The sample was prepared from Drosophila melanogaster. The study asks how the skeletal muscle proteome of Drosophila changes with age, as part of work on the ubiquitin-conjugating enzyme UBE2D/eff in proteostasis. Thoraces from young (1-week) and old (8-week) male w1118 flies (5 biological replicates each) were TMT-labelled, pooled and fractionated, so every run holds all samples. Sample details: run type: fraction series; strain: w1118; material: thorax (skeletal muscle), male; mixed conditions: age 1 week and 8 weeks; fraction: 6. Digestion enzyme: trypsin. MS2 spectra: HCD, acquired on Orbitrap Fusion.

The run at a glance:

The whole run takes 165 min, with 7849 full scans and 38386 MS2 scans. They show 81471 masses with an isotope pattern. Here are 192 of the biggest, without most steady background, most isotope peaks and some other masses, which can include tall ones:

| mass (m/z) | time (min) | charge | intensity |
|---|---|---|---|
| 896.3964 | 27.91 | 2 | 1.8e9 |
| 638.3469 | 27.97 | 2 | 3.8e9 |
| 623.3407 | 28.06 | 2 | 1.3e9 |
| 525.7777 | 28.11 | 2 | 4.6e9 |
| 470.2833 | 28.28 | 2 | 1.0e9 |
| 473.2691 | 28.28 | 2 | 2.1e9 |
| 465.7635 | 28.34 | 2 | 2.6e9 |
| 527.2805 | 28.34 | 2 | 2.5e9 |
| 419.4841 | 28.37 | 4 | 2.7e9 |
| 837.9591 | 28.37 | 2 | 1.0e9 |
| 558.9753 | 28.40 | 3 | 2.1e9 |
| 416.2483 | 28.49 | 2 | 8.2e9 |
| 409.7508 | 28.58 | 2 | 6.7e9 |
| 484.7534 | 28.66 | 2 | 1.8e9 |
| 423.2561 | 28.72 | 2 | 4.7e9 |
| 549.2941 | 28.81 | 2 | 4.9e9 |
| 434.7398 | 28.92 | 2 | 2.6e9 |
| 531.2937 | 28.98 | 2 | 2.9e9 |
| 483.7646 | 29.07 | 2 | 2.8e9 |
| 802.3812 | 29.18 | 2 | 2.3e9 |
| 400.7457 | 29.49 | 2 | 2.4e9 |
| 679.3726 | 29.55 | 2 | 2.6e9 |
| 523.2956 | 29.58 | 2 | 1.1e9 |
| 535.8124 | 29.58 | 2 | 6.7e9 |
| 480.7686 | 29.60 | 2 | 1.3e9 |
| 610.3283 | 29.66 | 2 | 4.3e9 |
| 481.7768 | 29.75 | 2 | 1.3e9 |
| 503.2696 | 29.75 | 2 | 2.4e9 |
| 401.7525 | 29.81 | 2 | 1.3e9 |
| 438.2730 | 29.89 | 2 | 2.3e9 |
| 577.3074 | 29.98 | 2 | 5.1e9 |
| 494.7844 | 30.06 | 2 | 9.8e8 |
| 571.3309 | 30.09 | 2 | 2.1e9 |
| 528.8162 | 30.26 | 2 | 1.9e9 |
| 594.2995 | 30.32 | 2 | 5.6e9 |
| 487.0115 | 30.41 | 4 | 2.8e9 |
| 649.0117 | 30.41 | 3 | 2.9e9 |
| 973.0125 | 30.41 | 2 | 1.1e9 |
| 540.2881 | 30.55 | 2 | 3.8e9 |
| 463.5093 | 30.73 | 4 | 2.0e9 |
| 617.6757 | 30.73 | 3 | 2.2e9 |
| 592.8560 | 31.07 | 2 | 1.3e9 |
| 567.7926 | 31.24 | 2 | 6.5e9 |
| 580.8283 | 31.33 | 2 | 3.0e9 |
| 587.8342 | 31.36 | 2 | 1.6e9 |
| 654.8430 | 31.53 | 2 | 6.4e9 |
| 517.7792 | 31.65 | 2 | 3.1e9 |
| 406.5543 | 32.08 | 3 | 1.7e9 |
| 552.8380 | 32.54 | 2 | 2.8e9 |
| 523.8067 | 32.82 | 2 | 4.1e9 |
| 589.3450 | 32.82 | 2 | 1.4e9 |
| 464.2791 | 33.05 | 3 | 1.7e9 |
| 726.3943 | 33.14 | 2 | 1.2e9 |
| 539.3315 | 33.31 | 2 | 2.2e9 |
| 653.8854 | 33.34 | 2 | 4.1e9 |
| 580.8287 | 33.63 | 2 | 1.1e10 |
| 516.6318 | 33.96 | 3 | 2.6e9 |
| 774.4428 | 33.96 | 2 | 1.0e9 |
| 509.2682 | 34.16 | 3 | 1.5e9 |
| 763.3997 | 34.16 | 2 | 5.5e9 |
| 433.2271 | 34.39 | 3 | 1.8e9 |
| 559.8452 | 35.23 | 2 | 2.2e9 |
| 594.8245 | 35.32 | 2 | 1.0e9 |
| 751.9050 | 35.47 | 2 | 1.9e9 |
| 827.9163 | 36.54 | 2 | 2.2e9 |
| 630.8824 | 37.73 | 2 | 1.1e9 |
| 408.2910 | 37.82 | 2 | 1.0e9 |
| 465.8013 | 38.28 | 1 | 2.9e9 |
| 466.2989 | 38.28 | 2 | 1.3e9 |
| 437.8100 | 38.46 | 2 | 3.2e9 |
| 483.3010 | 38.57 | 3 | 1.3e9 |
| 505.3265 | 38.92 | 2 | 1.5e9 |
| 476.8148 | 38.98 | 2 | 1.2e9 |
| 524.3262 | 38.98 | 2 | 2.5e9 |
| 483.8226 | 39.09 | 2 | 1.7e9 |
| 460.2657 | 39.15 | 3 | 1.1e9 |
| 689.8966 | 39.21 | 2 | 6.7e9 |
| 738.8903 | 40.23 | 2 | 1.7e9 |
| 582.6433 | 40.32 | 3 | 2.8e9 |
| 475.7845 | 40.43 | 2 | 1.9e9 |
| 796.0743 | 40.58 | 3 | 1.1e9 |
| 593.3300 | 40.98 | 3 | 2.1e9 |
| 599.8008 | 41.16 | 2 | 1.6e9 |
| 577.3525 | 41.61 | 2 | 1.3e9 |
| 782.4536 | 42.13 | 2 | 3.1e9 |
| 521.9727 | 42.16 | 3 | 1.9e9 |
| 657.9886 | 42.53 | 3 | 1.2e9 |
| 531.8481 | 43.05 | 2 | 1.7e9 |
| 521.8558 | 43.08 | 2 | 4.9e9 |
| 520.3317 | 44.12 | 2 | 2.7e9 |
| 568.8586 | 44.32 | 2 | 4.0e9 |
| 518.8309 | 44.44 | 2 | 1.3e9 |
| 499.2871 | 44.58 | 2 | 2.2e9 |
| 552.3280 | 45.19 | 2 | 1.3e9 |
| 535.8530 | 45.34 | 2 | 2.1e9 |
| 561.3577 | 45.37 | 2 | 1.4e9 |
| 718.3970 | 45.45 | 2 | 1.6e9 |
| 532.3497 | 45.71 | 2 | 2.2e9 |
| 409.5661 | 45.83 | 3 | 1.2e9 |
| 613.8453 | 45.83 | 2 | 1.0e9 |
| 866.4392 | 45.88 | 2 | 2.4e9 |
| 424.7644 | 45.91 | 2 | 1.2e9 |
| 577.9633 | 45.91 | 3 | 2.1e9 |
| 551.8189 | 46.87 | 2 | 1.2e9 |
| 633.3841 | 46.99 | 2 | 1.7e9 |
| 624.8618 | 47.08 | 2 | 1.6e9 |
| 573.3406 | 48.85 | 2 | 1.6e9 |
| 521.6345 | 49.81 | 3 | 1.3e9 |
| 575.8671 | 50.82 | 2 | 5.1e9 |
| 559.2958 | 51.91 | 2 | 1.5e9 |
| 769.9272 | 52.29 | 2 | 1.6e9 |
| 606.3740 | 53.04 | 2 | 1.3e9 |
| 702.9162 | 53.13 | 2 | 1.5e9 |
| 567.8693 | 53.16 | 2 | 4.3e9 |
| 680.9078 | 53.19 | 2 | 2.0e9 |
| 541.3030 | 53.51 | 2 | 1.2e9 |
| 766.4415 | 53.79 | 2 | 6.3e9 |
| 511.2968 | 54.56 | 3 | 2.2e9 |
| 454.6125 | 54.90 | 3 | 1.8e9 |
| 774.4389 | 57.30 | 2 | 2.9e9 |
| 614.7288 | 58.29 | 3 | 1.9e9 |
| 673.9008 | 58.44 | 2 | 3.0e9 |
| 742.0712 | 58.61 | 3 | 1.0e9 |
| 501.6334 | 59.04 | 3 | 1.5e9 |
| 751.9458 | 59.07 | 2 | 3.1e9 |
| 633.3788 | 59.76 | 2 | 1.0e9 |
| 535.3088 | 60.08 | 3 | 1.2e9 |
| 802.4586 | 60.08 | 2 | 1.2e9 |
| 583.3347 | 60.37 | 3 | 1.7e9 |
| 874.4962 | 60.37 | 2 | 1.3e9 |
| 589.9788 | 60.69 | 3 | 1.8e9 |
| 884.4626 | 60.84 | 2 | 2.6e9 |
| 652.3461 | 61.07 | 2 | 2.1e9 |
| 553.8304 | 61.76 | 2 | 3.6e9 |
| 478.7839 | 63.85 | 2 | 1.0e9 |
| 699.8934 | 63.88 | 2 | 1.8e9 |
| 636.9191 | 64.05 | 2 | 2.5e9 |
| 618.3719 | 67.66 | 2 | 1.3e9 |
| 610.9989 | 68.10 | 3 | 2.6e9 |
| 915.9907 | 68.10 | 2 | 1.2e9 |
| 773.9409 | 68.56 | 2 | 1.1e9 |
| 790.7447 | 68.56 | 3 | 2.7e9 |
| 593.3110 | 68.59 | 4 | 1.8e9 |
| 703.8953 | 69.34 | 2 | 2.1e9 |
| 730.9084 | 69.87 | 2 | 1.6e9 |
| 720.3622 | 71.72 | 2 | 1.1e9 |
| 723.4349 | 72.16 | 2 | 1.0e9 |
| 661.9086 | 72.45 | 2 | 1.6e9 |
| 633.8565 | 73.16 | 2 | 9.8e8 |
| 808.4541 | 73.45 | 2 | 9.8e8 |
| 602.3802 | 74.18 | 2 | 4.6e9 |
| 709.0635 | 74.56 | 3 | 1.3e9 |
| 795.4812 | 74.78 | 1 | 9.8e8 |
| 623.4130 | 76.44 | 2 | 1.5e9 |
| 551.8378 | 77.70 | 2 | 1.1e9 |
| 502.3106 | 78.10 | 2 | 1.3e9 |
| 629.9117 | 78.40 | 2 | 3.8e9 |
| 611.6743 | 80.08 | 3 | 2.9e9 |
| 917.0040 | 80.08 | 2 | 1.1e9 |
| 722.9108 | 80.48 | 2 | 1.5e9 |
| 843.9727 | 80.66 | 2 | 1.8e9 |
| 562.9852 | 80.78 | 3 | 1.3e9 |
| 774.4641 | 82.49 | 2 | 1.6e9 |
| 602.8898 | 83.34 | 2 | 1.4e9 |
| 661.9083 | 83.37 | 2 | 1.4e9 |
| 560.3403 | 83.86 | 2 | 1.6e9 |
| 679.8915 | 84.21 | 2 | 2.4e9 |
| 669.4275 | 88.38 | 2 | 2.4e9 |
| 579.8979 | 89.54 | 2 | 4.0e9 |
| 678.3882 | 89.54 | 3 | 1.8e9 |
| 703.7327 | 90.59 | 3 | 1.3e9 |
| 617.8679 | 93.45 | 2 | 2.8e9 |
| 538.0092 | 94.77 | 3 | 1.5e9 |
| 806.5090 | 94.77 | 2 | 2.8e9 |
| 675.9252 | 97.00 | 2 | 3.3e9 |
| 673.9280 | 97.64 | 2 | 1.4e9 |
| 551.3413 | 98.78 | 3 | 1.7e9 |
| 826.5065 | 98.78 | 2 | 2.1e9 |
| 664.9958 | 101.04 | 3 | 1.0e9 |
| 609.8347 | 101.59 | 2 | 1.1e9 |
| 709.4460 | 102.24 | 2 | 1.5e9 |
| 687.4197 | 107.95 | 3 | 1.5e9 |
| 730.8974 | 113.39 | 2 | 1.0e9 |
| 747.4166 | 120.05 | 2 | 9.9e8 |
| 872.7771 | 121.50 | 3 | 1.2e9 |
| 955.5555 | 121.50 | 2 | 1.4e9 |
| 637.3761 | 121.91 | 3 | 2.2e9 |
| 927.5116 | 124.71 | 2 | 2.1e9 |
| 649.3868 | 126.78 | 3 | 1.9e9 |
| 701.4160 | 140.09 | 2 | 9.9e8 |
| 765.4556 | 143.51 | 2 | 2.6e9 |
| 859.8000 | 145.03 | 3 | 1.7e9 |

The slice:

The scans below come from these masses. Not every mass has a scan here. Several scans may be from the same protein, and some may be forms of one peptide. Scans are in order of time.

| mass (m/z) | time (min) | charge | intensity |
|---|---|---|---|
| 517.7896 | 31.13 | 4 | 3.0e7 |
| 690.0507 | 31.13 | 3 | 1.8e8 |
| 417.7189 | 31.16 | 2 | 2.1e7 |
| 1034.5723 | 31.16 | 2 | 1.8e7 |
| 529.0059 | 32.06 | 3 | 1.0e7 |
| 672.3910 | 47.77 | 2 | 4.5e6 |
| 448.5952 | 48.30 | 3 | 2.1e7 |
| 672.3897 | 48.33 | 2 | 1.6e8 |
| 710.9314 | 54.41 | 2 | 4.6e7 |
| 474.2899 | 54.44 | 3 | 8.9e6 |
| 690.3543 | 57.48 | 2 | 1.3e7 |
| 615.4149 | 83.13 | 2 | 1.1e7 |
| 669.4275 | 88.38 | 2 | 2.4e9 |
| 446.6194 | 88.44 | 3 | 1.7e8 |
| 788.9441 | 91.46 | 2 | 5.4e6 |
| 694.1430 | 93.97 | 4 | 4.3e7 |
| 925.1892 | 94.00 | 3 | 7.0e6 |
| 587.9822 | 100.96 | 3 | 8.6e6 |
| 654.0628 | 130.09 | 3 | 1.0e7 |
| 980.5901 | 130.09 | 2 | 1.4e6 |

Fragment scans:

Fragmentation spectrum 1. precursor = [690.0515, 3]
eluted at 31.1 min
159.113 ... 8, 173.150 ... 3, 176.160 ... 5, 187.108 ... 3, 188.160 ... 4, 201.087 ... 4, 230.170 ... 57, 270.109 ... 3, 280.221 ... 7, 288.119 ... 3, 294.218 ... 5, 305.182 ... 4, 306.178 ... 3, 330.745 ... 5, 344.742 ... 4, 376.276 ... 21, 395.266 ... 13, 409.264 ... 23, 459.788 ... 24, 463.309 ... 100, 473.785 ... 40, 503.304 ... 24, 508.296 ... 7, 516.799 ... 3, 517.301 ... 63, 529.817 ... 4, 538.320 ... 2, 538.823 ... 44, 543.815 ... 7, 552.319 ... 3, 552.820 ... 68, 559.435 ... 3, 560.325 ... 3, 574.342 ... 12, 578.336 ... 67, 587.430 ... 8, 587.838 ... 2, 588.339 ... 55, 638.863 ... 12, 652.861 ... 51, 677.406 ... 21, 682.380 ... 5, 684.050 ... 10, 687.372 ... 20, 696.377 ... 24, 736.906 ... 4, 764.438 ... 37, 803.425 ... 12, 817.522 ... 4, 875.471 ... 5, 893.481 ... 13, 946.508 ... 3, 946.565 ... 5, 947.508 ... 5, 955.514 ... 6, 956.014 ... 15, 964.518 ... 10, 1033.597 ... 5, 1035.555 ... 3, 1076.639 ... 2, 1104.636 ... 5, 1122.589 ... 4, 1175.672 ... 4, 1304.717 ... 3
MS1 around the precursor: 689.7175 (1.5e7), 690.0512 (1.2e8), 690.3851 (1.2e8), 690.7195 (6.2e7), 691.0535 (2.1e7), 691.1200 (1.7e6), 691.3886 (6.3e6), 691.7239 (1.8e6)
Candidate: (tmt)-K(tmt)TEESAAESVDSK(tmt)
Match confidence: 99%
Not ruled out: none
Interpreted peaks:
159.11 int(SV-CO)
187.11 int(SV)
201.09 int(AE)
230.17 whole tag
270.11 int(ESA-H2O)
288.12 int(ESA)
294.22 b1++
344.74 b2++
376.28 y1
409.26 b3++
463.31 y2
473.79 b4++
508.30 b5-H2O++
517.30 b5++
543.82 b6-H2O++
552.82 b6++
559.44 a1
560.33 y3-H2O
578.34 y3
587.43 b1
588.34 b7++
652.86 b8++
677.41 y4
684.05 parent-H2O+++
687.37 b9-H2O++
696.38 b9++
736.91 b10-H2O++
764.44 y5
803.43 b11++
817.52 b3
875.47 y6-H2O
893.48 y6
946.51 y7-H2O
946.57 b4
964.52 y7
1033.60 b5
1035.56 y8
1076.64 a6
1104.64 b6
1122.59 y9
1175.67 b7
1304.72 b8

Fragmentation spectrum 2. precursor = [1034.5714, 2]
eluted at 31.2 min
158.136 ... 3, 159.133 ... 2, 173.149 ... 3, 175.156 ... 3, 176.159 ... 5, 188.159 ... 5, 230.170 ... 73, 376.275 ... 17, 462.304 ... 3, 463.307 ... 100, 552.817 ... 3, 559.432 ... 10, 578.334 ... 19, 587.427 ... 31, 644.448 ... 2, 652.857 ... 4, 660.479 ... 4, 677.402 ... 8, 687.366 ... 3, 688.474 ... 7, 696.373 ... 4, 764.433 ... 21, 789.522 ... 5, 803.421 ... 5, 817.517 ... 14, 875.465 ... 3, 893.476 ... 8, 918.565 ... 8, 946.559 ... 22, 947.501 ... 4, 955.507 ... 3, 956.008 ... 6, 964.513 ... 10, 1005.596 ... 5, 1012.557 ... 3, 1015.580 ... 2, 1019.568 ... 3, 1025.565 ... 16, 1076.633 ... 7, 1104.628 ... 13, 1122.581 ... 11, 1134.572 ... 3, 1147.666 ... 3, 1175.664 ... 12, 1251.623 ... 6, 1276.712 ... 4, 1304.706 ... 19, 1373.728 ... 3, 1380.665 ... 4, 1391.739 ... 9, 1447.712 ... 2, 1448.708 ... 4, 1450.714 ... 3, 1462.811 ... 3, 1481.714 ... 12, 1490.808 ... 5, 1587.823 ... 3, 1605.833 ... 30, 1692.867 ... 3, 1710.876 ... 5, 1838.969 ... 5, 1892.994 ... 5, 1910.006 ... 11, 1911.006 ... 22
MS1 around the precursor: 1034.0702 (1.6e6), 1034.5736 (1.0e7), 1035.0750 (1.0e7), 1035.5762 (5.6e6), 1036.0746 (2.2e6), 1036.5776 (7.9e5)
The same neutral mass as scan 1, at another charge and at about the same time. Recurring here: scan 1's y1, y2, y3, y4, y5, y6, y7 and y9.
Candidate: (tmt)-K(tmt)TEESAAESVDSK(tmt)
Match confidence: 99%
Not ruled out: none
Interpreted peaks:
230.17 whole tag
376.28 y1
463.31 y2
552.82 b6++
559.43 a1
578.33 y3
587.43 b1
652.86 b8++
660.48 a2
677.40 y4
687.37 b9-H2O++
688.47 b2
696.37 b9++
764.43 y5
789.52 a3
803.42 b11++
817.52 b3
875.47 y6-H2O
893.48 y6
918.57 a4
946.56 b4
964.51 y7
1015.58 b5-H2O
1025.57 parent-H2O++
1076.63 a6
1104.63 b6
1122.58 y9
1147.67 a7
1175.66 b7
1251.62 y10
1276.71 a8
1304.71 b8
1373.73 b9-H2O
1380.67 y11
1391.74 b9
1462.81 a10
1481.71 y12
1490.81 b10
1587.82 b11-H2O
1605.83 b11
1692.87 b12

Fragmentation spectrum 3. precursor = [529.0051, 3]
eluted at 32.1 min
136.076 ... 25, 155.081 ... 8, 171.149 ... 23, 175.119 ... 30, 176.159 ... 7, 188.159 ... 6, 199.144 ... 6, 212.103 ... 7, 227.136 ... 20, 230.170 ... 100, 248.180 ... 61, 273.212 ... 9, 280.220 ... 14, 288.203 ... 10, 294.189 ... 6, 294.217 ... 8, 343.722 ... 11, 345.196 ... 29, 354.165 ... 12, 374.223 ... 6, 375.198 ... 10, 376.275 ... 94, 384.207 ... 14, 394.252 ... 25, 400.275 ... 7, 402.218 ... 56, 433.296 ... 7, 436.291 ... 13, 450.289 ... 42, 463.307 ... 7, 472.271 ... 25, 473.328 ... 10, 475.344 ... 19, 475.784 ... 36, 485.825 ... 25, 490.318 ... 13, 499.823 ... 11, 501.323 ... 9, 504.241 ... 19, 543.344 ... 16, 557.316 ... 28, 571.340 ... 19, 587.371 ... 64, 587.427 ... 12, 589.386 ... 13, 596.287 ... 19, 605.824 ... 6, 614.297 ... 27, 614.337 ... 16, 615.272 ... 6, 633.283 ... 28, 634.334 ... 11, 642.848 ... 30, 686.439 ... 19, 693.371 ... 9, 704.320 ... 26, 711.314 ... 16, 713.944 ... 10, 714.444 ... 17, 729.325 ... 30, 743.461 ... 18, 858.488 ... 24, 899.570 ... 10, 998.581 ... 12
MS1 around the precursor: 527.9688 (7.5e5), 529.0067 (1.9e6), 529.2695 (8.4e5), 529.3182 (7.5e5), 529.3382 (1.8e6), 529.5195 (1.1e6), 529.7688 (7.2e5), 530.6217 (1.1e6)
Candidate: (tmt)-K(tmt)PTNVPNK(tmt)
Match confidence: 99%
Not ruled out: none
Interpreted peaks:
230.17 whole tag
294.19 y3++
294.22 b1++
343.72 y4++
376.28 y1
450.29 b4++
490.32 y2
499.82 b5++
587.37 y3
587.43 b1
686.44 y4
899.57 b4
998.58 y7

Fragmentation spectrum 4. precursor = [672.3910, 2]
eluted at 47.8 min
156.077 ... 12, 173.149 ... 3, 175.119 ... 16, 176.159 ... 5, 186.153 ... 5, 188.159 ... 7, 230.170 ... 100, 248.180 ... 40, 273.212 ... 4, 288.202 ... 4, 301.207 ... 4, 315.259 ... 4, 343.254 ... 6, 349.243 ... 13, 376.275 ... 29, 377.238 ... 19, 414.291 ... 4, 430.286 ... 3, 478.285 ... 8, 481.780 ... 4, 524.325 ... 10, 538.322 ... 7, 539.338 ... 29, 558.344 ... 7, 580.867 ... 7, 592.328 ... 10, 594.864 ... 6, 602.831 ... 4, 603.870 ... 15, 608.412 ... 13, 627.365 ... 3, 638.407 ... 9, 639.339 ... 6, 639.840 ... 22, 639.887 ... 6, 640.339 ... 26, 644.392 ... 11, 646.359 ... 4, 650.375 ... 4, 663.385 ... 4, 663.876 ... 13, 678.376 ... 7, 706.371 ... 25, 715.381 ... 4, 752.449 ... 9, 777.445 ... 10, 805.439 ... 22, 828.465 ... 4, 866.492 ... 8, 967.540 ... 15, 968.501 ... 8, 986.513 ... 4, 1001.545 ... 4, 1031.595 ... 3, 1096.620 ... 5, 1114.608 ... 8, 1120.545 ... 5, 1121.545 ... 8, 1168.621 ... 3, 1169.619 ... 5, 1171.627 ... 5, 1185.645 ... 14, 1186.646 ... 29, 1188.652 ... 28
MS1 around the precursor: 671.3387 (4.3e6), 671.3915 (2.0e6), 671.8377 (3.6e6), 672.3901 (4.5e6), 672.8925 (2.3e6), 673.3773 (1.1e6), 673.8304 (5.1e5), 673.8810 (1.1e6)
Candidate: (tmt)-FTNNVYK(tmt)
Match confidence: 99%
Not ruled out: none
Interpreted peaks:
230.17 whole tag
349.24 a1
376.28 y1
377.24 b1
478.29 b2
539.34 y2
592.33 b3
638.41 y3
663.39 parent-H2O++
663.88 parent-NH3++
678.38 a4
706.37 b4
752.45 y4
777.45 a5
805.44 b5
866.49 y5
967.54 y6
968.50 b6

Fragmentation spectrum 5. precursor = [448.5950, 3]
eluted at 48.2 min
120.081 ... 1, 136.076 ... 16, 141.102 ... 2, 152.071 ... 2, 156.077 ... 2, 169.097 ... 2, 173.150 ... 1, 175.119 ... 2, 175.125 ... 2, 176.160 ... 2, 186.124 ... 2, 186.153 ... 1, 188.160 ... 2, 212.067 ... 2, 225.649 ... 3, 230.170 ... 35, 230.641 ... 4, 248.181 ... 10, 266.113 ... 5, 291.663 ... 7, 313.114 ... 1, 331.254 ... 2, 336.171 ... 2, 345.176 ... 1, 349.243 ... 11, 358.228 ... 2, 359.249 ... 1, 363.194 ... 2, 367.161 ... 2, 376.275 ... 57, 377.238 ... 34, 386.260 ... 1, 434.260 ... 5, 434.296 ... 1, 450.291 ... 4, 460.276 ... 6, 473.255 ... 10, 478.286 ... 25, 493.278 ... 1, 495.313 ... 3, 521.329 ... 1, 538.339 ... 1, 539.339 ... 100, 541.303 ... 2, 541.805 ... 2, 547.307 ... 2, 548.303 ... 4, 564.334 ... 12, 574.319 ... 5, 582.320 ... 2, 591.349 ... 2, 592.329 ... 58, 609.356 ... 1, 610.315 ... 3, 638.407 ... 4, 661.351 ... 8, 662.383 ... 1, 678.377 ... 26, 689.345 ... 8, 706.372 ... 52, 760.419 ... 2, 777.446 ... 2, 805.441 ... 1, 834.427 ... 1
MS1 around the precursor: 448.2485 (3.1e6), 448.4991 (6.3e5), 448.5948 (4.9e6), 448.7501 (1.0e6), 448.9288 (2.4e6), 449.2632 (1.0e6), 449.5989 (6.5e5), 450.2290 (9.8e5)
The same neutral mass as scan 4, at another charge and at about the same time. Recurring here: that scan's b1, b2, b3, b4, b5, y1, y2 and y3.
Candidate: (tmt)-FTNNVYK(tmt)
Match confidence: 99%
Not ruled out: none
Interpreted peaks:
120.08 imm F
136.08 imm Y
230.17 whole tag
349.24 a1
359.25 y1-NH3
376.28 y1
377.24 b1
450.29 a2
460.28 b2-H2O
478.29 b2
521.33 y2-H2O
539.34 y2
564.33 a3
574.32 b3-H2O
592.33 b3
638.41 y3
678.38 a4
689.35 b4-NH3
706.37 b4
777.45 a5
805.44 b5

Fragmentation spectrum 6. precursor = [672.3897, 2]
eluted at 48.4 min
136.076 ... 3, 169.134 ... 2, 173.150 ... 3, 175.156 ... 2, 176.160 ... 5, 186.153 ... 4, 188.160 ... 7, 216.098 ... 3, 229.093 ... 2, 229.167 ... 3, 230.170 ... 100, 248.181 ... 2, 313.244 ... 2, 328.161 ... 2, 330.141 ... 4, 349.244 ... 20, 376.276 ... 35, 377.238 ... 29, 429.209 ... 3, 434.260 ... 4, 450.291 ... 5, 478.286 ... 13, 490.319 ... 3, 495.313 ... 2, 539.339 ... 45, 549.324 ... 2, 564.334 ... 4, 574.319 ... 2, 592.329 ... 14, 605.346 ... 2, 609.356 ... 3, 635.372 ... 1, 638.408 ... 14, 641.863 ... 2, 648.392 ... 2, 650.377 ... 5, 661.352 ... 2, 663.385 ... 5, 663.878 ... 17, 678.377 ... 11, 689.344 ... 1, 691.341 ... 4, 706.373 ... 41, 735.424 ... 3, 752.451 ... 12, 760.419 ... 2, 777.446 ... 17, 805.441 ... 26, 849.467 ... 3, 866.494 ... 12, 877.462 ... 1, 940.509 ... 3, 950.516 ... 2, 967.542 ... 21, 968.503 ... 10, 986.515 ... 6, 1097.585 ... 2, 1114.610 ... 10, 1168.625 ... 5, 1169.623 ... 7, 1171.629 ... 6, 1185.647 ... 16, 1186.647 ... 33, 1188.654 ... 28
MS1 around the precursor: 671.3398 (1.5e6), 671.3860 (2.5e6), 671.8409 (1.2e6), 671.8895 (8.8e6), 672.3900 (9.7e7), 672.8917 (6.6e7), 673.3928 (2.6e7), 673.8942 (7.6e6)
The same neutral mass as scan 5, in a different charge state and at about the same time. Shared peaks include scan 5's b1, b2, b3, b4, b5, y1, y2 and y3.
Candidate: (tmt)-FTNNVYK(tmt)
Match confidence: 99%
Not ruled out: none
Interpreted peaks:
136.08 imm Y
216.10 int(TN)
229.09 int(NN)
230.17 whole tag
328.16 int(NNV)
330.14 int(TNN)
349.24 a1
376.28 y1
377.24 b1
429.21 int(TNNV)
450.29 a2
478.29 b2
539.34 y2
564.33 a3
574.32 b3-H2O
592.33 b3
638.41 y3
663.39 parent-H2O++
663.88 parent-NH3++
678.38 a4
689.34 b4-NH3
706.37 b4
735.42 y4-NH3
752.45 y4
777.45 a5
805.44 b5
849.47 y5-NH3
866.49 y5
940.51 a6
950.52 y6-NH3
967.54 y6
968.50 b6

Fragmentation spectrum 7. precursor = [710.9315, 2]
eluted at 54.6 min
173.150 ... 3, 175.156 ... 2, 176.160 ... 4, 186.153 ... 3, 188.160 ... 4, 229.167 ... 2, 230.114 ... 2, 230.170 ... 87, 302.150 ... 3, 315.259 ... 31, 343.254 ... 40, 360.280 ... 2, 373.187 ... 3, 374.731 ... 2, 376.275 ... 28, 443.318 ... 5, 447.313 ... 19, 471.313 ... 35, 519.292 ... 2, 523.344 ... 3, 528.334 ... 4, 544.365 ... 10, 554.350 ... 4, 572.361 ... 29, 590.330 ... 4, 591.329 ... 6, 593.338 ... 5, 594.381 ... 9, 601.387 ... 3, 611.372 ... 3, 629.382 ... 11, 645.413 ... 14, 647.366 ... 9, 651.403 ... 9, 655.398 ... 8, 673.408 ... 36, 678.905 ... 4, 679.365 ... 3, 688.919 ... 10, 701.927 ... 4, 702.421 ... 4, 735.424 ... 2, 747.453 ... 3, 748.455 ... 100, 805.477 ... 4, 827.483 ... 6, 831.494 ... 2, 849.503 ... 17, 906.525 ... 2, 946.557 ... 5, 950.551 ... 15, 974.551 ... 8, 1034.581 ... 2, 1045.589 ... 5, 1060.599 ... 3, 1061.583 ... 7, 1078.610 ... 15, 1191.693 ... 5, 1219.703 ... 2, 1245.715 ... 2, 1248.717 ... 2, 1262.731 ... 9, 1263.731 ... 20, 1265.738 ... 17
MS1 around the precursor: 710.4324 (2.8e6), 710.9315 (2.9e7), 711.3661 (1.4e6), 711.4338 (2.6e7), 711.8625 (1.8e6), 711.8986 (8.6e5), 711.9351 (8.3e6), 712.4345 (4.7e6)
Candidate: (tmt)-IQTTPGFAK(tmt)
Match confidence: 99%
Not ruled out: none
Interpreted peaks:
230.11 int(QT)
230.17 whole tag
302.15 int(PGF)
315.26 a1
343.25 b1
373.19 int(PGFA)
374.73 y5++
376.28 y1
443.32 a2
447.31 y2
471.31 b2
544.37 a3
554.35 b3-H2O
572.36 b3
594.38 y3
645.41 a4
651.40 y4
655.40 b4-H2O
673.41 b4
701.93 parent-H2O++
702.42 parent-NH3++
748.46 y5
827.48 b6
831.49 y6-H2O
849.50 y6
946.56 a7
950.55 y7
974.55 b7
1045.59 b8
1060.60 y8-H2O
1061.58 y8-NH3
1078.61 y8

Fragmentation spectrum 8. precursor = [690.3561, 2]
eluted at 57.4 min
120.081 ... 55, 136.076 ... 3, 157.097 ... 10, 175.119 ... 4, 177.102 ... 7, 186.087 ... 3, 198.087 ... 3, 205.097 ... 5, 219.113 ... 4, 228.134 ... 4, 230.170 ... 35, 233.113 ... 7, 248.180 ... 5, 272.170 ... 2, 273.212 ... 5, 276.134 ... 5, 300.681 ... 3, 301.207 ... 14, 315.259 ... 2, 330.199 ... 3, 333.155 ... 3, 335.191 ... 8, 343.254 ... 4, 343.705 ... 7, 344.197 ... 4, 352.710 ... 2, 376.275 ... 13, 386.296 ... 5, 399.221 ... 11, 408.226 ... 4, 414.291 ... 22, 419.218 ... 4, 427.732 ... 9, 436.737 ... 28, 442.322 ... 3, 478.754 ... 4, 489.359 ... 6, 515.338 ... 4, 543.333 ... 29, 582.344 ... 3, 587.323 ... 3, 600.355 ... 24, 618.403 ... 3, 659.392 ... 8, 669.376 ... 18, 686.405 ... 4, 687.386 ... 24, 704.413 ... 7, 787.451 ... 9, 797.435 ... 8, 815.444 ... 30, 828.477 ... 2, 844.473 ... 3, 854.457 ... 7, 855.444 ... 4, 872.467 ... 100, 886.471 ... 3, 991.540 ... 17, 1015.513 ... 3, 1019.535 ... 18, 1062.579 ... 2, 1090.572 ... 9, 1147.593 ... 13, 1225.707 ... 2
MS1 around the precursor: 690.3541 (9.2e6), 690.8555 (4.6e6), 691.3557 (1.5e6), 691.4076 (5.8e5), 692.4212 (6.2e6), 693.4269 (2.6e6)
Candidate: (tmt)-AIEGSQGFAGVD
Match confidence: 99%
Not ruled out: none
Interpreted peaks:
120.08 imm F
157.10 int(GV)
177.10 int(GF-CO)
186.09 int(QG)
205.10 int(GF)
219.11 int(FA)
228.13 int(AGV)
230.17 whole tag
233.11 y2
273.21 a1
276.13 int(GFA)
301.21 b1
333.16 int(QGF)
386.30 a2
414.29 b2
515.34 a3
543.33 b3
582.34 b4-H2O
600.36 b4
659.39 a5
669.38 b5-H2O
687.39 b5
787.45 a6
797.44 b6-H2O
815.44 b6
844.47 a7
854.46 b7-H2O
855.44 b7-NH3
872.47 b7
991.54 a8
1019.54 b8
1062.58 a9
1090.57 b9
1147.59 b10

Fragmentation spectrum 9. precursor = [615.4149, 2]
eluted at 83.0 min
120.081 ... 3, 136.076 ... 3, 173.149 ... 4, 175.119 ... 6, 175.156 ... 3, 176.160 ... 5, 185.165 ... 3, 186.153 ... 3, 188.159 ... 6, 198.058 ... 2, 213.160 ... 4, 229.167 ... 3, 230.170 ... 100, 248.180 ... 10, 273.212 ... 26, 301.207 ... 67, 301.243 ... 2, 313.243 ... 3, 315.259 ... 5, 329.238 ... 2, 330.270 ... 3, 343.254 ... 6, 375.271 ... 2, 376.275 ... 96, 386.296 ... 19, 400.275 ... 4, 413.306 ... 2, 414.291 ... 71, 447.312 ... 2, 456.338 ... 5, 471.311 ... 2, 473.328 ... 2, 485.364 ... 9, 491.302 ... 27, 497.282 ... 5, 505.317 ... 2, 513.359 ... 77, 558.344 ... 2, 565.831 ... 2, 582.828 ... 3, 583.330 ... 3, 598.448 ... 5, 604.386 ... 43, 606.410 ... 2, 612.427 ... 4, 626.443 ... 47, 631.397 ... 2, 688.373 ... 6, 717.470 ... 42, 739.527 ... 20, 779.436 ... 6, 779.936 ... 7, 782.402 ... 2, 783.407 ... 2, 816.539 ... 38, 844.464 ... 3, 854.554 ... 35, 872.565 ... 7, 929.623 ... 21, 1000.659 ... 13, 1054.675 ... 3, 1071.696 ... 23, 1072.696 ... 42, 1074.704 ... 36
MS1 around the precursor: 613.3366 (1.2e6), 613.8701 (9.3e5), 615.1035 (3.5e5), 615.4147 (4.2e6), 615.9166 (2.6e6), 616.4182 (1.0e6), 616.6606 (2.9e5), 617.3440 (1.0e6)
Candidate: (tmt)-AIVILDK(tmt)
Match confidence: 98%
Not ruled out: none
Interpreted peaks:
185.17 int(IV-CO)
213.16 int(IV)
230.17 whole tag
273.21 a1
301.21 b1
376.28 y1
386.30 a2
414.29 b2
485.36 a3
491.30 y2
513.36 b3
598.45 a4
604.39 y3
606.41 parent-H2O++
626.44 b4
717.47 y4
739.53 b5
816.54 y5
854.55 b6
929.62 y6

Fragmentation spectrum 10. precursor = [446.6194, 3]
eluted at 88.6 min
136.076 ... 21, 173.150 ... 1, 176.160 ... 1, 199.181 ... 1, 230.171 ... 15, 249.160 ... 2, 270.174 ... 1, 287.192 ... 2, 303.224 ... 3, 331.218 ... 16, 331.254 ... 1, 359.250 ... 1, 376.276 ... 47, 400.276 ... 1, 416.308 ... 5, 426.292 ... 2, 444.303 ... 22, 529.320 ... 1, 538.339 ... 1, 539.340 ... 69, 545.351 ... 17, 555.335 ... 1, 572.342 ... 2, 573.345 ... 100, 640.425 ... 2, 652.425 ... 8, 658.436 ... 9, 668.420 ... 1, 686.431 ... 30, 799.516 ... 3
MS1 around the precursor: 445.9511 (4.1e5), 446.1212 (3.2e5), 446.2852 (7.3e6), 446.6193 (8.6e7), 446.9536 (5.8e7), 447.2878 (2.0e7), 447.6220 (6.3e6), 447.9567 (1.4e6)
Candidate: (tmt)-TLELLYK(tmt)
Match confidence: 99%
Not ruled out: none
Interpreted peaks:
136.08 imm Y
230.17 whole tag
270.17 y2++
303.22 a1
331.22 b1
359.25 y1-NH3
376.28 y1
416.31 a2
426.29 b2-H2O
444.30 b2
539.34 y2
545.35 a3
555.34 b3-H2O
573.35 b3
652.43 y3
658.44 a4
668.42 b4-H2O
686.43 b4
799.52 b5

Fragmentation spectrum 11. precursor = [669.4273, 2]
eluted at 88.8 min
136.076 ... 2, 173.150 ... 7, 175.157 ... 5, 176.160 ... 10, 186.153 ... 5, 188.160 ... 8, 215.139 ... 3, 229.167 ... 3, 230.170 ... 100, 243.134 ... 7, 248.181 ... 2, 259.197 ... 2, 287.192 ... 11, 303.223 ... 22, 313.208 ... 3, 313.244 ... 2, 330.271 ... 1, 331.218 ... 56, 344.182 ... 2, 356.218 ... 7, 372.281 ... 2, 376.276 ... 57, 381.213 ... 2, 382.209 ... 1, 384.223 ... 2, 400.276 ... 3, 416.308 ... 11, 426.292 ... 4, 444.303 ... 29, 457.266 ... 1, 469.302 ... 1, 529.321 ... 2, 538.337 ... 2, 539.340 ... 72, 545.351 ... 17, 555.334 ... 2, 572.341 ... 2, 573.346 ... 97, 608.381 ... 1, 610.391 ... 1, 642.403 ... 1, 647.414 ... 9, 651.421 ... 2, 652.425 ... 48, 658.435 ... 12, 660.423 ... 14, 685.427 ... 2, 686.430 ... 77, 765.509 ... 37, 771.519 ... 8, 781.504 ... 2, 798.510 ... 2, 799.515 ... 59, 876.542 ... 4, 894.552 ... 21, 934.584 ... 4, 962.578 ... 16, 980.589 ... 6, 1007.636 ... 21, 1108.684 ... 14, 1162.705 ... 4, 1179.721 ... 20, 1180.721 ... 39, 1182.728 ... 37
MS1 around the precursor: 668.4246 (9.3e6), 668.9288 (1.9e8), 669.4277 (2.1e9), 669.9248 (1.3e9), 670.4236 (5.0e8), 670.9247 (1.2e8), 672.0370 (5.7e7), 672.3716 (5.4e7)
The same neutral mass as scan 10, in a different charge state and at about the same time. Recurring here: that scan's b1, b2, b3, b4, b5, y1, y2 and y3.
Candidate: (tmt)-TLELLYK(tmt)
Match confidence: 99%
Not ruled out: none
Interpreted peaks:
136.08 imm Y
215.14 int(LE-CO)
230.17 whole tag
243.13 int(LE)
303.22 a1
331.22 b1
356.22 int(LEL)
376.28 y1
416.31 a2
426.29 b2-H2O
444.30 b2
469.30 int(LELL)
539.34 y2
545.35 a3
555.33 b3-H2O
573.35 b3
652.43 y3
658.44 a4
660.42 parent-H2O++
686.43 b4
765.51 y4
771.52 a5
781.50 b5-H2O
799.52 b5
876.54 y5-H2O
894.55 y5
934.58 a6
962.58 b6
1007.64 y6

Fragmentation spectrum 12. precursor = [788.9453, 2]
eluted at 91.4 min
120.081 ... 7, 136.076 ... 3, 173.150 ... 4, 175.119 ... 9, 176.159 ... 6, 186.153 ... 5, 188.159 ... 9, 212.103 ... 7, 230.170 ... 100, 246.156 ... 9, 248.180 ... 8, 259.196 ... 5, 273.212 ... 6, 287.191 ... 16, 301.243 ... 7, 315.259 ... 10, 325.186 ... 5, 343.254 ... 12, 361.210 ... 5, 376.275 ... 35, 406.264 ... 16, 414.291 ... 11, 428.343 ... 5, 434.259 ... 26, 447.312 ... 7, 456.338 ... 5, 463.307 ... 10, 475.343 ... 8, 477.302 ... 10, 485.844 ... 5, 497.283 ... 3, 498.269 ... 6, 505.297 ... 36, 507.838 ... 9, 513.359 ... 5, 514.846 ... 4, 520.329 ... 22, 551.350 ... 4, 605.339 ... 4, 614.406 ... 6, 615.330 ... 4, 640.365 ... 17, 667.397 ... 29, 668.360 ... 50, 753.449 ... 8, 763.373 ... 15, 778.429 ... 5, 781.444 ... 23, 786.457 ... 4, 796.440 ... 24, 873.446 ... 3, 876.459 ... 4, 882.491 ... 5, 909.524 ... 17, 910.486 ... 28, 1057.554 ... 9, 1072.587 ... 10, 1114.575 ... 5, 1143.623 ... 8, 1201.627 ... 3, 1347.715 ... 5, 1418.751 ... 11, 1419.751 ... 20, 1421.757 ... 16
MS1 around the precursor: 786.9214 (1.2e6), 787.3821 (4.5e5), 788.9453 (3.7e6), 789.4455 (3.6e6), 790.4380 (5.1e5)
Candidate: (tmt)-GFAYIEFGSK(tmt)
Match confidence: 99%
Not ruled out: none
Interpreted peaks:
120.08 imm F
136.08 imm Y
230.17 whole tag
259.20 a1
287.19 b1
376.28 y1
406.26 a2
434.26 b2
463.31 y2
477.30 a3
505.30 b3
520.33 y3
640.37 a4
667.40 y4
668.36 b4
753.45 a5
778.43 y5-H2O
781.44 b5
796.44 y5
882.49 a6
909.52 y6
910.49 b6
1057.55 b7
1072.59 y7
1114.58 b8
1143.62 y8

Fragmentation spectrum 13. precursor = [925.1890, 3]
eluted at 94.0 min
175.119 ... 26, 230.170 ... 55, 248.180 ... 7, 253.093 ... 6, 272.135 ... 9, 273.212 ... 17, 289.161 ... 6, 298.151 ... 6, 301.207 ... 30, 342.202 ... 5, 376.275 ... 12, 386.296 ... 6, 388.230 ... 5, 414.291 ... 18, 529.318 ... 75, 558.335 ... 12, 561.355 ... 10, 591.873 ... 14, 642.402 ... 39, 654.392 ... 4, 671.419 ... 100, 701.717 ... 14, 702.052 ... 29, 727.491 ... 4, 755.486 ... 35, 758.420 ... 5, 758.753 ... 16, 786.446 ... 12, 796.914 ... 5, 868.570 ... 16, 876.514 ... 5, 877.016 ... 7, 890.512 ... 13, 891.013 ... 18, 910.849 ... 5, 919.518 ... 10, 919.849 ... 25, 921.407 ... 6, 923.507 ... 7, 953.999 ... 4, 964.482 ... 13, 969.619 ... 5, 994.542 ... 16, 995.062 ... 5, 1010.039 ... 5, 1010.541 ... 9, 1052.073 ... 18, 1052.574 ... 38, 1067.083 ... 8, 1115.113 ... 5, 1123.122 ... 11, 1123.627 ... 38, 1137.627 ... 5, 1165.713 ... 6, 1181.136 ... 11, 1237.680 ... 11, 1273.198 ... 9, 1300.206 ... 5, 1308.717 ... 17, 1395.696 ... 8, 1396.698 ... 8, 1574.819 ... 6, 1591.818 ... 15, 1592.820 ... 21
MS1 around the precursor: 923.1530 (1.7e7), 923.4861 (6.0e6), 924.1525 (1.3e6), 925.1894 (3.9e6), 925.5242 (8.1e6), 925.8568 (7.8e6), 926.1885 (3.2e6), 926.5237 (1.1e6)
Candidate: (tmt)-ALDLILTGRPVGSQEAHDIGLVNR
Match confidence: 99%
Not ruled out: none
Interpreted peaks:
175.12 y1
230.17 whole tag
253.09 int(HD)
272.14 y2-NH3
273.21 a1
289.16 y2
301.21 b1
342.20 int(LDL)
386.30 a2
388.23 y3
414.29 b2
529.32 b3
558.34 y5
591.87 b9++
642.40 b4
654.39 y6-NH3
671.42 y6
727.49 a5
755.49 b5
786.45 y7
868.57 b6
890.51 b15++
891.01 b15++ isotope
919.52 parent-NH3+++
919.85 parent-NH3+++ isotope
923.51 y8
969.62 b7
994.54 y9
1010.04 y19++
1010.54 y19++ isotope
1052.07 b18++
1052.57 b18++ isotope
1123.12 y21++
1165.71 b9-NH3
1395.70 y13
1396.70 y13 isotope
1591.82 y15
1592.82 y15 isotope

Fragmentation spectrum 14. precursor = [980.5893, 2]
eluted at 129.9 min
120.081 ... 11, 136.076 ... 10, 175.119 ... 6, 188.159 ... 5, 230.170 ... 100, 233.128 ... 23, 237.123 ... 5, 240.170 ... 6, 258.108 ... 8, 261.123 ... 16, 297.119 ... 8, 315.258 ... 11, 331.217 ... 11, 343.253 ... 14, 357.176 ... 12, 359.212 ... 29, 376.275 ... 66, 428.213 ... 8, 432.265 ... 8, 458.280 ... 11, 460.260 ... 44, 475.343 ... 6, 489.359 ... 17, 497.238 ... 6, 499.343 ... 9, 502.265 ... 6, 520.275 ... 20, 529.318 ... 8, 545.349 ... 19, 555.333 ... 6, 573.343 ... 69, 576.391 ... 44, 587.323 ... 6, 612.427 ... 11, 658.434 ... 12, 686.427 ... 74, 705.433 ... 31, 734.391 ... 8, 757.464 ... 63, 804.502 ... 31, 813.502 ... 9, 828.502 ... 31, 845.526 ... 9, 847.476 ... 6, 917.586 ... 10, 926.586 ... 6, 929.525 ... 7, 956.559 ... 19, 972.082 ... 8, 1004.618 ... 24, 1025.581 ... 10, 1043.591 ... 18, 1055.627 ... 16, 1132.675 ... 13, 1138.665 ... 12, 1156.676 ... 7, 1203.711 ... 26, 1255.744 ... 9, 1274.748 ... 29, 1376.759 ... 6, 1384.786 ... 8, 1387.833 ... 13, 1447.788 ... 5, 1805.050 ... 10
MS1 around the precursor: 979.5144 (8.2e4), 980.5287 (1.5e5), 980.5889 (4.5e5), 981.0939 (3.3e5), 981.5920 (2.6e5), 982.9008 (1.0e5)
Candidate: (tmt)-ETLLAAQSIVESLK(tmt)
Match confidence: 99%
Not ruled out: none
Interpreted peaks:
230.17 whole tag
331.22 a1
359.21 b1
376.28 y1
432.27 a2
460.26 b2
489.36 y2
545.35 a3
555.33 b3-H2O
573.34 b3
576.39 y3
658.43 a4
686.43 b4
705.43 y4
757.46 b5
804.50 y5
828.50 b6
917.59 y6
956.56 b7
972.08 parent-NH3++
1004.62 y7
1025.58 b8-H2O
1043.59 b8
1132.68 y8
1138.67 b9-H2O
1156.68 b9
1203.71 y9
1255.74 b10
1274.75 y10
1384.79 b11
1387.83 y11

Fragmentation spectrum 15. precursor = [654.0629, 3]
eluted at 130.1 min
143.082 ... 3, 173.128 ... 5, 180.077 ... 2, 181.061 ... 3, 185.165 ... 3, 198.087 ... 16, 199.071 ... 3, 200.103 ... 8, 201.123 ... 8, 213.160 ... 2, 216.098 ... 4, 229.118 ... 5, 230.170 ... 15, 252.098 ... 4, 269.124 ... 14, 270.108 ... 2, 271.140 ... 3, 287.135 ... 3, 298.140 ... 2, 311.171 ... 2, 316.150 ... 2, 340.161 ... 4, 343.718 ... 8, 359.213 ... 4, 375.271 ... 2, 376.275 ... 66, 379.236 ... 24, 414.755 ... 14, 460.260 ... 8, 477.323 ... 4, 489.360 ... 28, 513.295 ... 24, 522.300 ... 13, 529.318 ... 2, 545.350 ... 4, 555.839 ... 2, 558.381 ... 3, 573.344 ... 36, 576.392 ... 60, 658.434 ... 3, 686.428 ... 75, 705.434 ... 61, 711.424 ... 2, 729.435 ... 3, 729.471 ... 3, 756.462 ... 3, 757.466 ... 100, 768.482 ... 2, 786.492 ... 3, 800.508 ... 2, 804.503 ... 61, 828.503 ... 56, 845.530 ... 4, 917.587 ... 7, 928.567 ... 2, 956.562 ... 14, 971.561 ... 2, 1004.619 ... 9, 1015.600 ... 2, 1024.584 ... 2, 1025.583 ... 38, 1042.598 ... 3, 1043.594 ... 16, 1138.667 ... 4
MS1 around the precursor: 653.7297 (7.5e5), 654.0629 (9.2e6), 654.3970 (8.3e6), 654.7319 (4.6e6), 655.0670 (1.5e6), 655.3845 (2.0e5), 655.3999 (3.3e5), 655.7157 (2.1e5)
Same neutral mass as scan 14, at another charge and at about the same time. The peaks in common include scan 14's b8, y1, y2, y3, y4, y5, y6 and y7.
Candidate: (tmt)-ETLLAAQSIVESLK(tmt)
Match confidence: 99%
Not ruled out: none
Interpreted peaks:
143.08 int(AA)
173.13 int(SI-CO)
185.17 int(IV-CO)
198.09 int(QS-H2O)
200.10 int(AQ)
201.12 int(SI)
213.16 int(IV)
216.10 int(QS)
229.12 int(VE)
230.17 whole tag
269.12 int(AQS-H2O)
271.14 int(AAQ)
287.14 int(AQS)
298.14 int(VES-H2O)
316.15 int(VES)
359.21 b1
376.28 y1
460.26 b2
489.36 y2
545.35 a3
558.38 y3-H2O
573.34 b3
576.39 y3
658.43 a4
686.43 b4
705.43 y4
729.47 a5
757.47 b5
786.49 y5-H2O
800.51 a6
804.50 y5
828.50 b6
917.59 y6
928.57 a7
956.56 b7
1004.62 y7
1015.60 a8
1025.58 b8-H2O
1043.59 b8
1138.67 b9-H2O

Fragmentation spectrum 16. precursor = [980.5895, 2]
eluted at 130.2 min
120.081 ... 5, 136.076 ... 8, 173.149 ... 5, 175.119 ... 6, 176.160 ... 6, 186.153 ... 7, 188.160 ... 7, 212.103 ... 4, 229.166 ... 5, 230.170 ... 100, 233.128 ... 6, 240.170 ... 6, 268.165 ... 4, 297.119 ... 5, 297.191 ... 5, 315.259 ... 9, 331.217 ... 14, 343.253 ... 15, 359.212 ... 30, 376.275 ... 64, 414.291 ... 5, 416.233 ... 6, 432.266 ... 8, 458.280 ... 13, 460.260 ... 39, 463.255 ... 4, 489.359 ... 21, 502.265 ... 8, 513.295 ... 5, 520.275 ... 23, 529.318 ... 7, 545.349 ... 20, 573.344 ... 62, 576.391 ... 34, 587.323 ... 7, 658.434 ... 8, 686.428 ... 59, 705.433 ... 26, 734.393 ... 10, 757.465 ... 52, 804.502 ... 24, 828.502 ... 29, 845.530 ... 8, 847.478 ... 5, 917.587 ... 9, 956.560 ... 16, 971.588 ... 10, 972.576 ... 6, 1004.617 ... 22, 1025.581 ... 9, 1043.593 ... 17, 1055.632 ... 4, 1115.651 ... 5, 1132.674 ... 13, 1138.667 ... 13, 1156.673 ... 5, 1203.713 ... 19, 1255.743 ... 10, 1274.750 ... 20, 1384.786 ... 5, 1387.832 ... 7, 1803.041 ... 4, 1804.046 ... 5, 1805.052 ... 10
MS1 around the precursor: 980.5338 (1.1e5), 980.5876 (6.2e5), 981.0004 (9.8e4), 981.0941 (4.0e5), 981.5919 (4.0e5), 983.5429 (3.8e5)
Same precursor as scan 14 and at about the same time. Shared peaks include that scan's y4, y5, y6, y7, y8, y9, y10 and y11.
Candidate: (tmt)-ETLLAAQSIVESLK(tmt)
Match confidence: 99%
Not ruled out: none
Interpreted peaks:
230.17 whole tag
331.22 a1
359.21 b1
376.28 y1
432.27 a2
460.26 b2
489.36 y2
545.35 a3
573.34 b3
576.39 y3
658.43 a4
686.43 b4
705.43 y4
757.47 b5
804.50 y5
828.50 b6
917.59 y6
956.56 b7
971.59 parent-H2O++
1004.62 y7
1025.58 b8-H2O
1043.59 b8
1115.65 y8-NH3
1132.67 y8
1138.67 b9-H2O
1156.67 b9
1203.71 y9
1255.74 b10
1274.75 y10
1384.79 b11
1387.83 y11

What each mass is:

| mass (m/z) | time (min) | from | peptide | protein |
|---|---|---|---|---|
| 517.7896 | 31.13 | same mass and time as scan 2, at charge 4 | (tmt)-K(tmt)TEESAAESVDSK(tmt) | Srlp |
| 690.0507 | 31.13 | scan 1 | (tmt)-K(tmt)TEESAAESVDSK(tmt) | Srlp |
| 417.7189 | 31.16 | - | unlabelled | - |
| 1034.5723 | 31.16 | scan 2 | (tmt)-K(tmt)TEESAAESVDSK(tmt) | Srlp |
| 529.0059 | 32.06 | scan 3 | (tmt)-K(tmt)PTNVPNK(tmt) | Nedd4 |
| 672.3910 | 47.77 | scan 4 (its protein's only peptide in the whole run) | (tmt)-FTNNVYK(tmt) | Transporter (Q6NND1) (rests on one peptide) |
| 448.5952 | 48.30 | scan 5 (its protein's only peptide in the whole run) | (tmt)-FTNNVYK(tmt) | Transporter (Q6NND1) (rests on one peptide) |
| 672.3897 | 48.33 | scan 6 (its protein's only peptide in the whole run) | (tmt)-FTNNVYK(tmt) | Transporter (Q6NND1) (rests on one peptide) |
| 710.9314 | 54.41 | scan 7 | (tmt)-IQTTPGFAK(tmt) | Mpcp1 |
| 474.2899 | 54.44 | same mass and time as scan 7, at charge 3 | (tmt)-IQTTPGFAK(tmt) | Mpcp1 |
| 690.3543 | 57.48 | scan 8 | (tmt)-AIEGSQGFAGVD | Nedd4 |
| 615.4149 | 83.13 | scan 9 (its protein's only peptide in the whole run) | (tmt)-AIVILDK(tmt) | RtGEF (rests on one peptide) |
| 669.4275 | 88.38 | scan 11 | (tmt)-TLELLYK(tmt) | Mpcp1 |
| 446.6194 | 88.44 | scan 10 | (tmt)-TLELLYK(tmt) | Mpcp1 |
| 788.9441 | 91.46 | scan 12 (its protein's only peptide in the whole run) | (tmt)-GFAYIEFGSK(tmt) | Pabp2 (rests on one peptide) |
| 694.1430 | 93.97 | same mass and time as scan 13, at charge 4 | (tmt)-ALDLILTGRPVGSQEAHDIGLVNR | Srlp |
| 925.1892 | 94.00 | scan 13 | (tmt)-ALDLILTGRPVGSQEAHDIGLVNR | Srlp |
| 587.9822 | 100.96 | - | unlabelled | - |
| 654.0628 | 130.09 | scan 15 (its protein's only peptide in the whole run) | (tmt)-ETLLAAQSIVESLK(tmt) | LD24471p (O77477) (rests on one peptide) |
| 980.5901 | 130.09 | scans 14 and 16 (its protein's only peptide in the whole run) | (tmt)-ETLLAAQSIVESLK(tmt) | LD24471p (O77477) (rests on one peptide) |

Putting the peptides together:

- Scans 1, 2 and 13: 2 peptides of LP03547p (Srlp, Q9VG69). These scans cover residues 202-225 and 357-369 of its 378 residues.
- Scans 3 and 8: 2 peptides of E3 ubiquitin-protein ligase Nedd-4 (Nedd4, Q9VVI3). These scans cover residues 642-649 and 996-1007 of its 1007 residues.
- Scans 7, 10 and 11: 2 peptides of Phosphate carrier protein, mitochondrial (Mpcp1, Q7JUS9). These scans cover residues 200-208 and 251-257 of its 374 residues.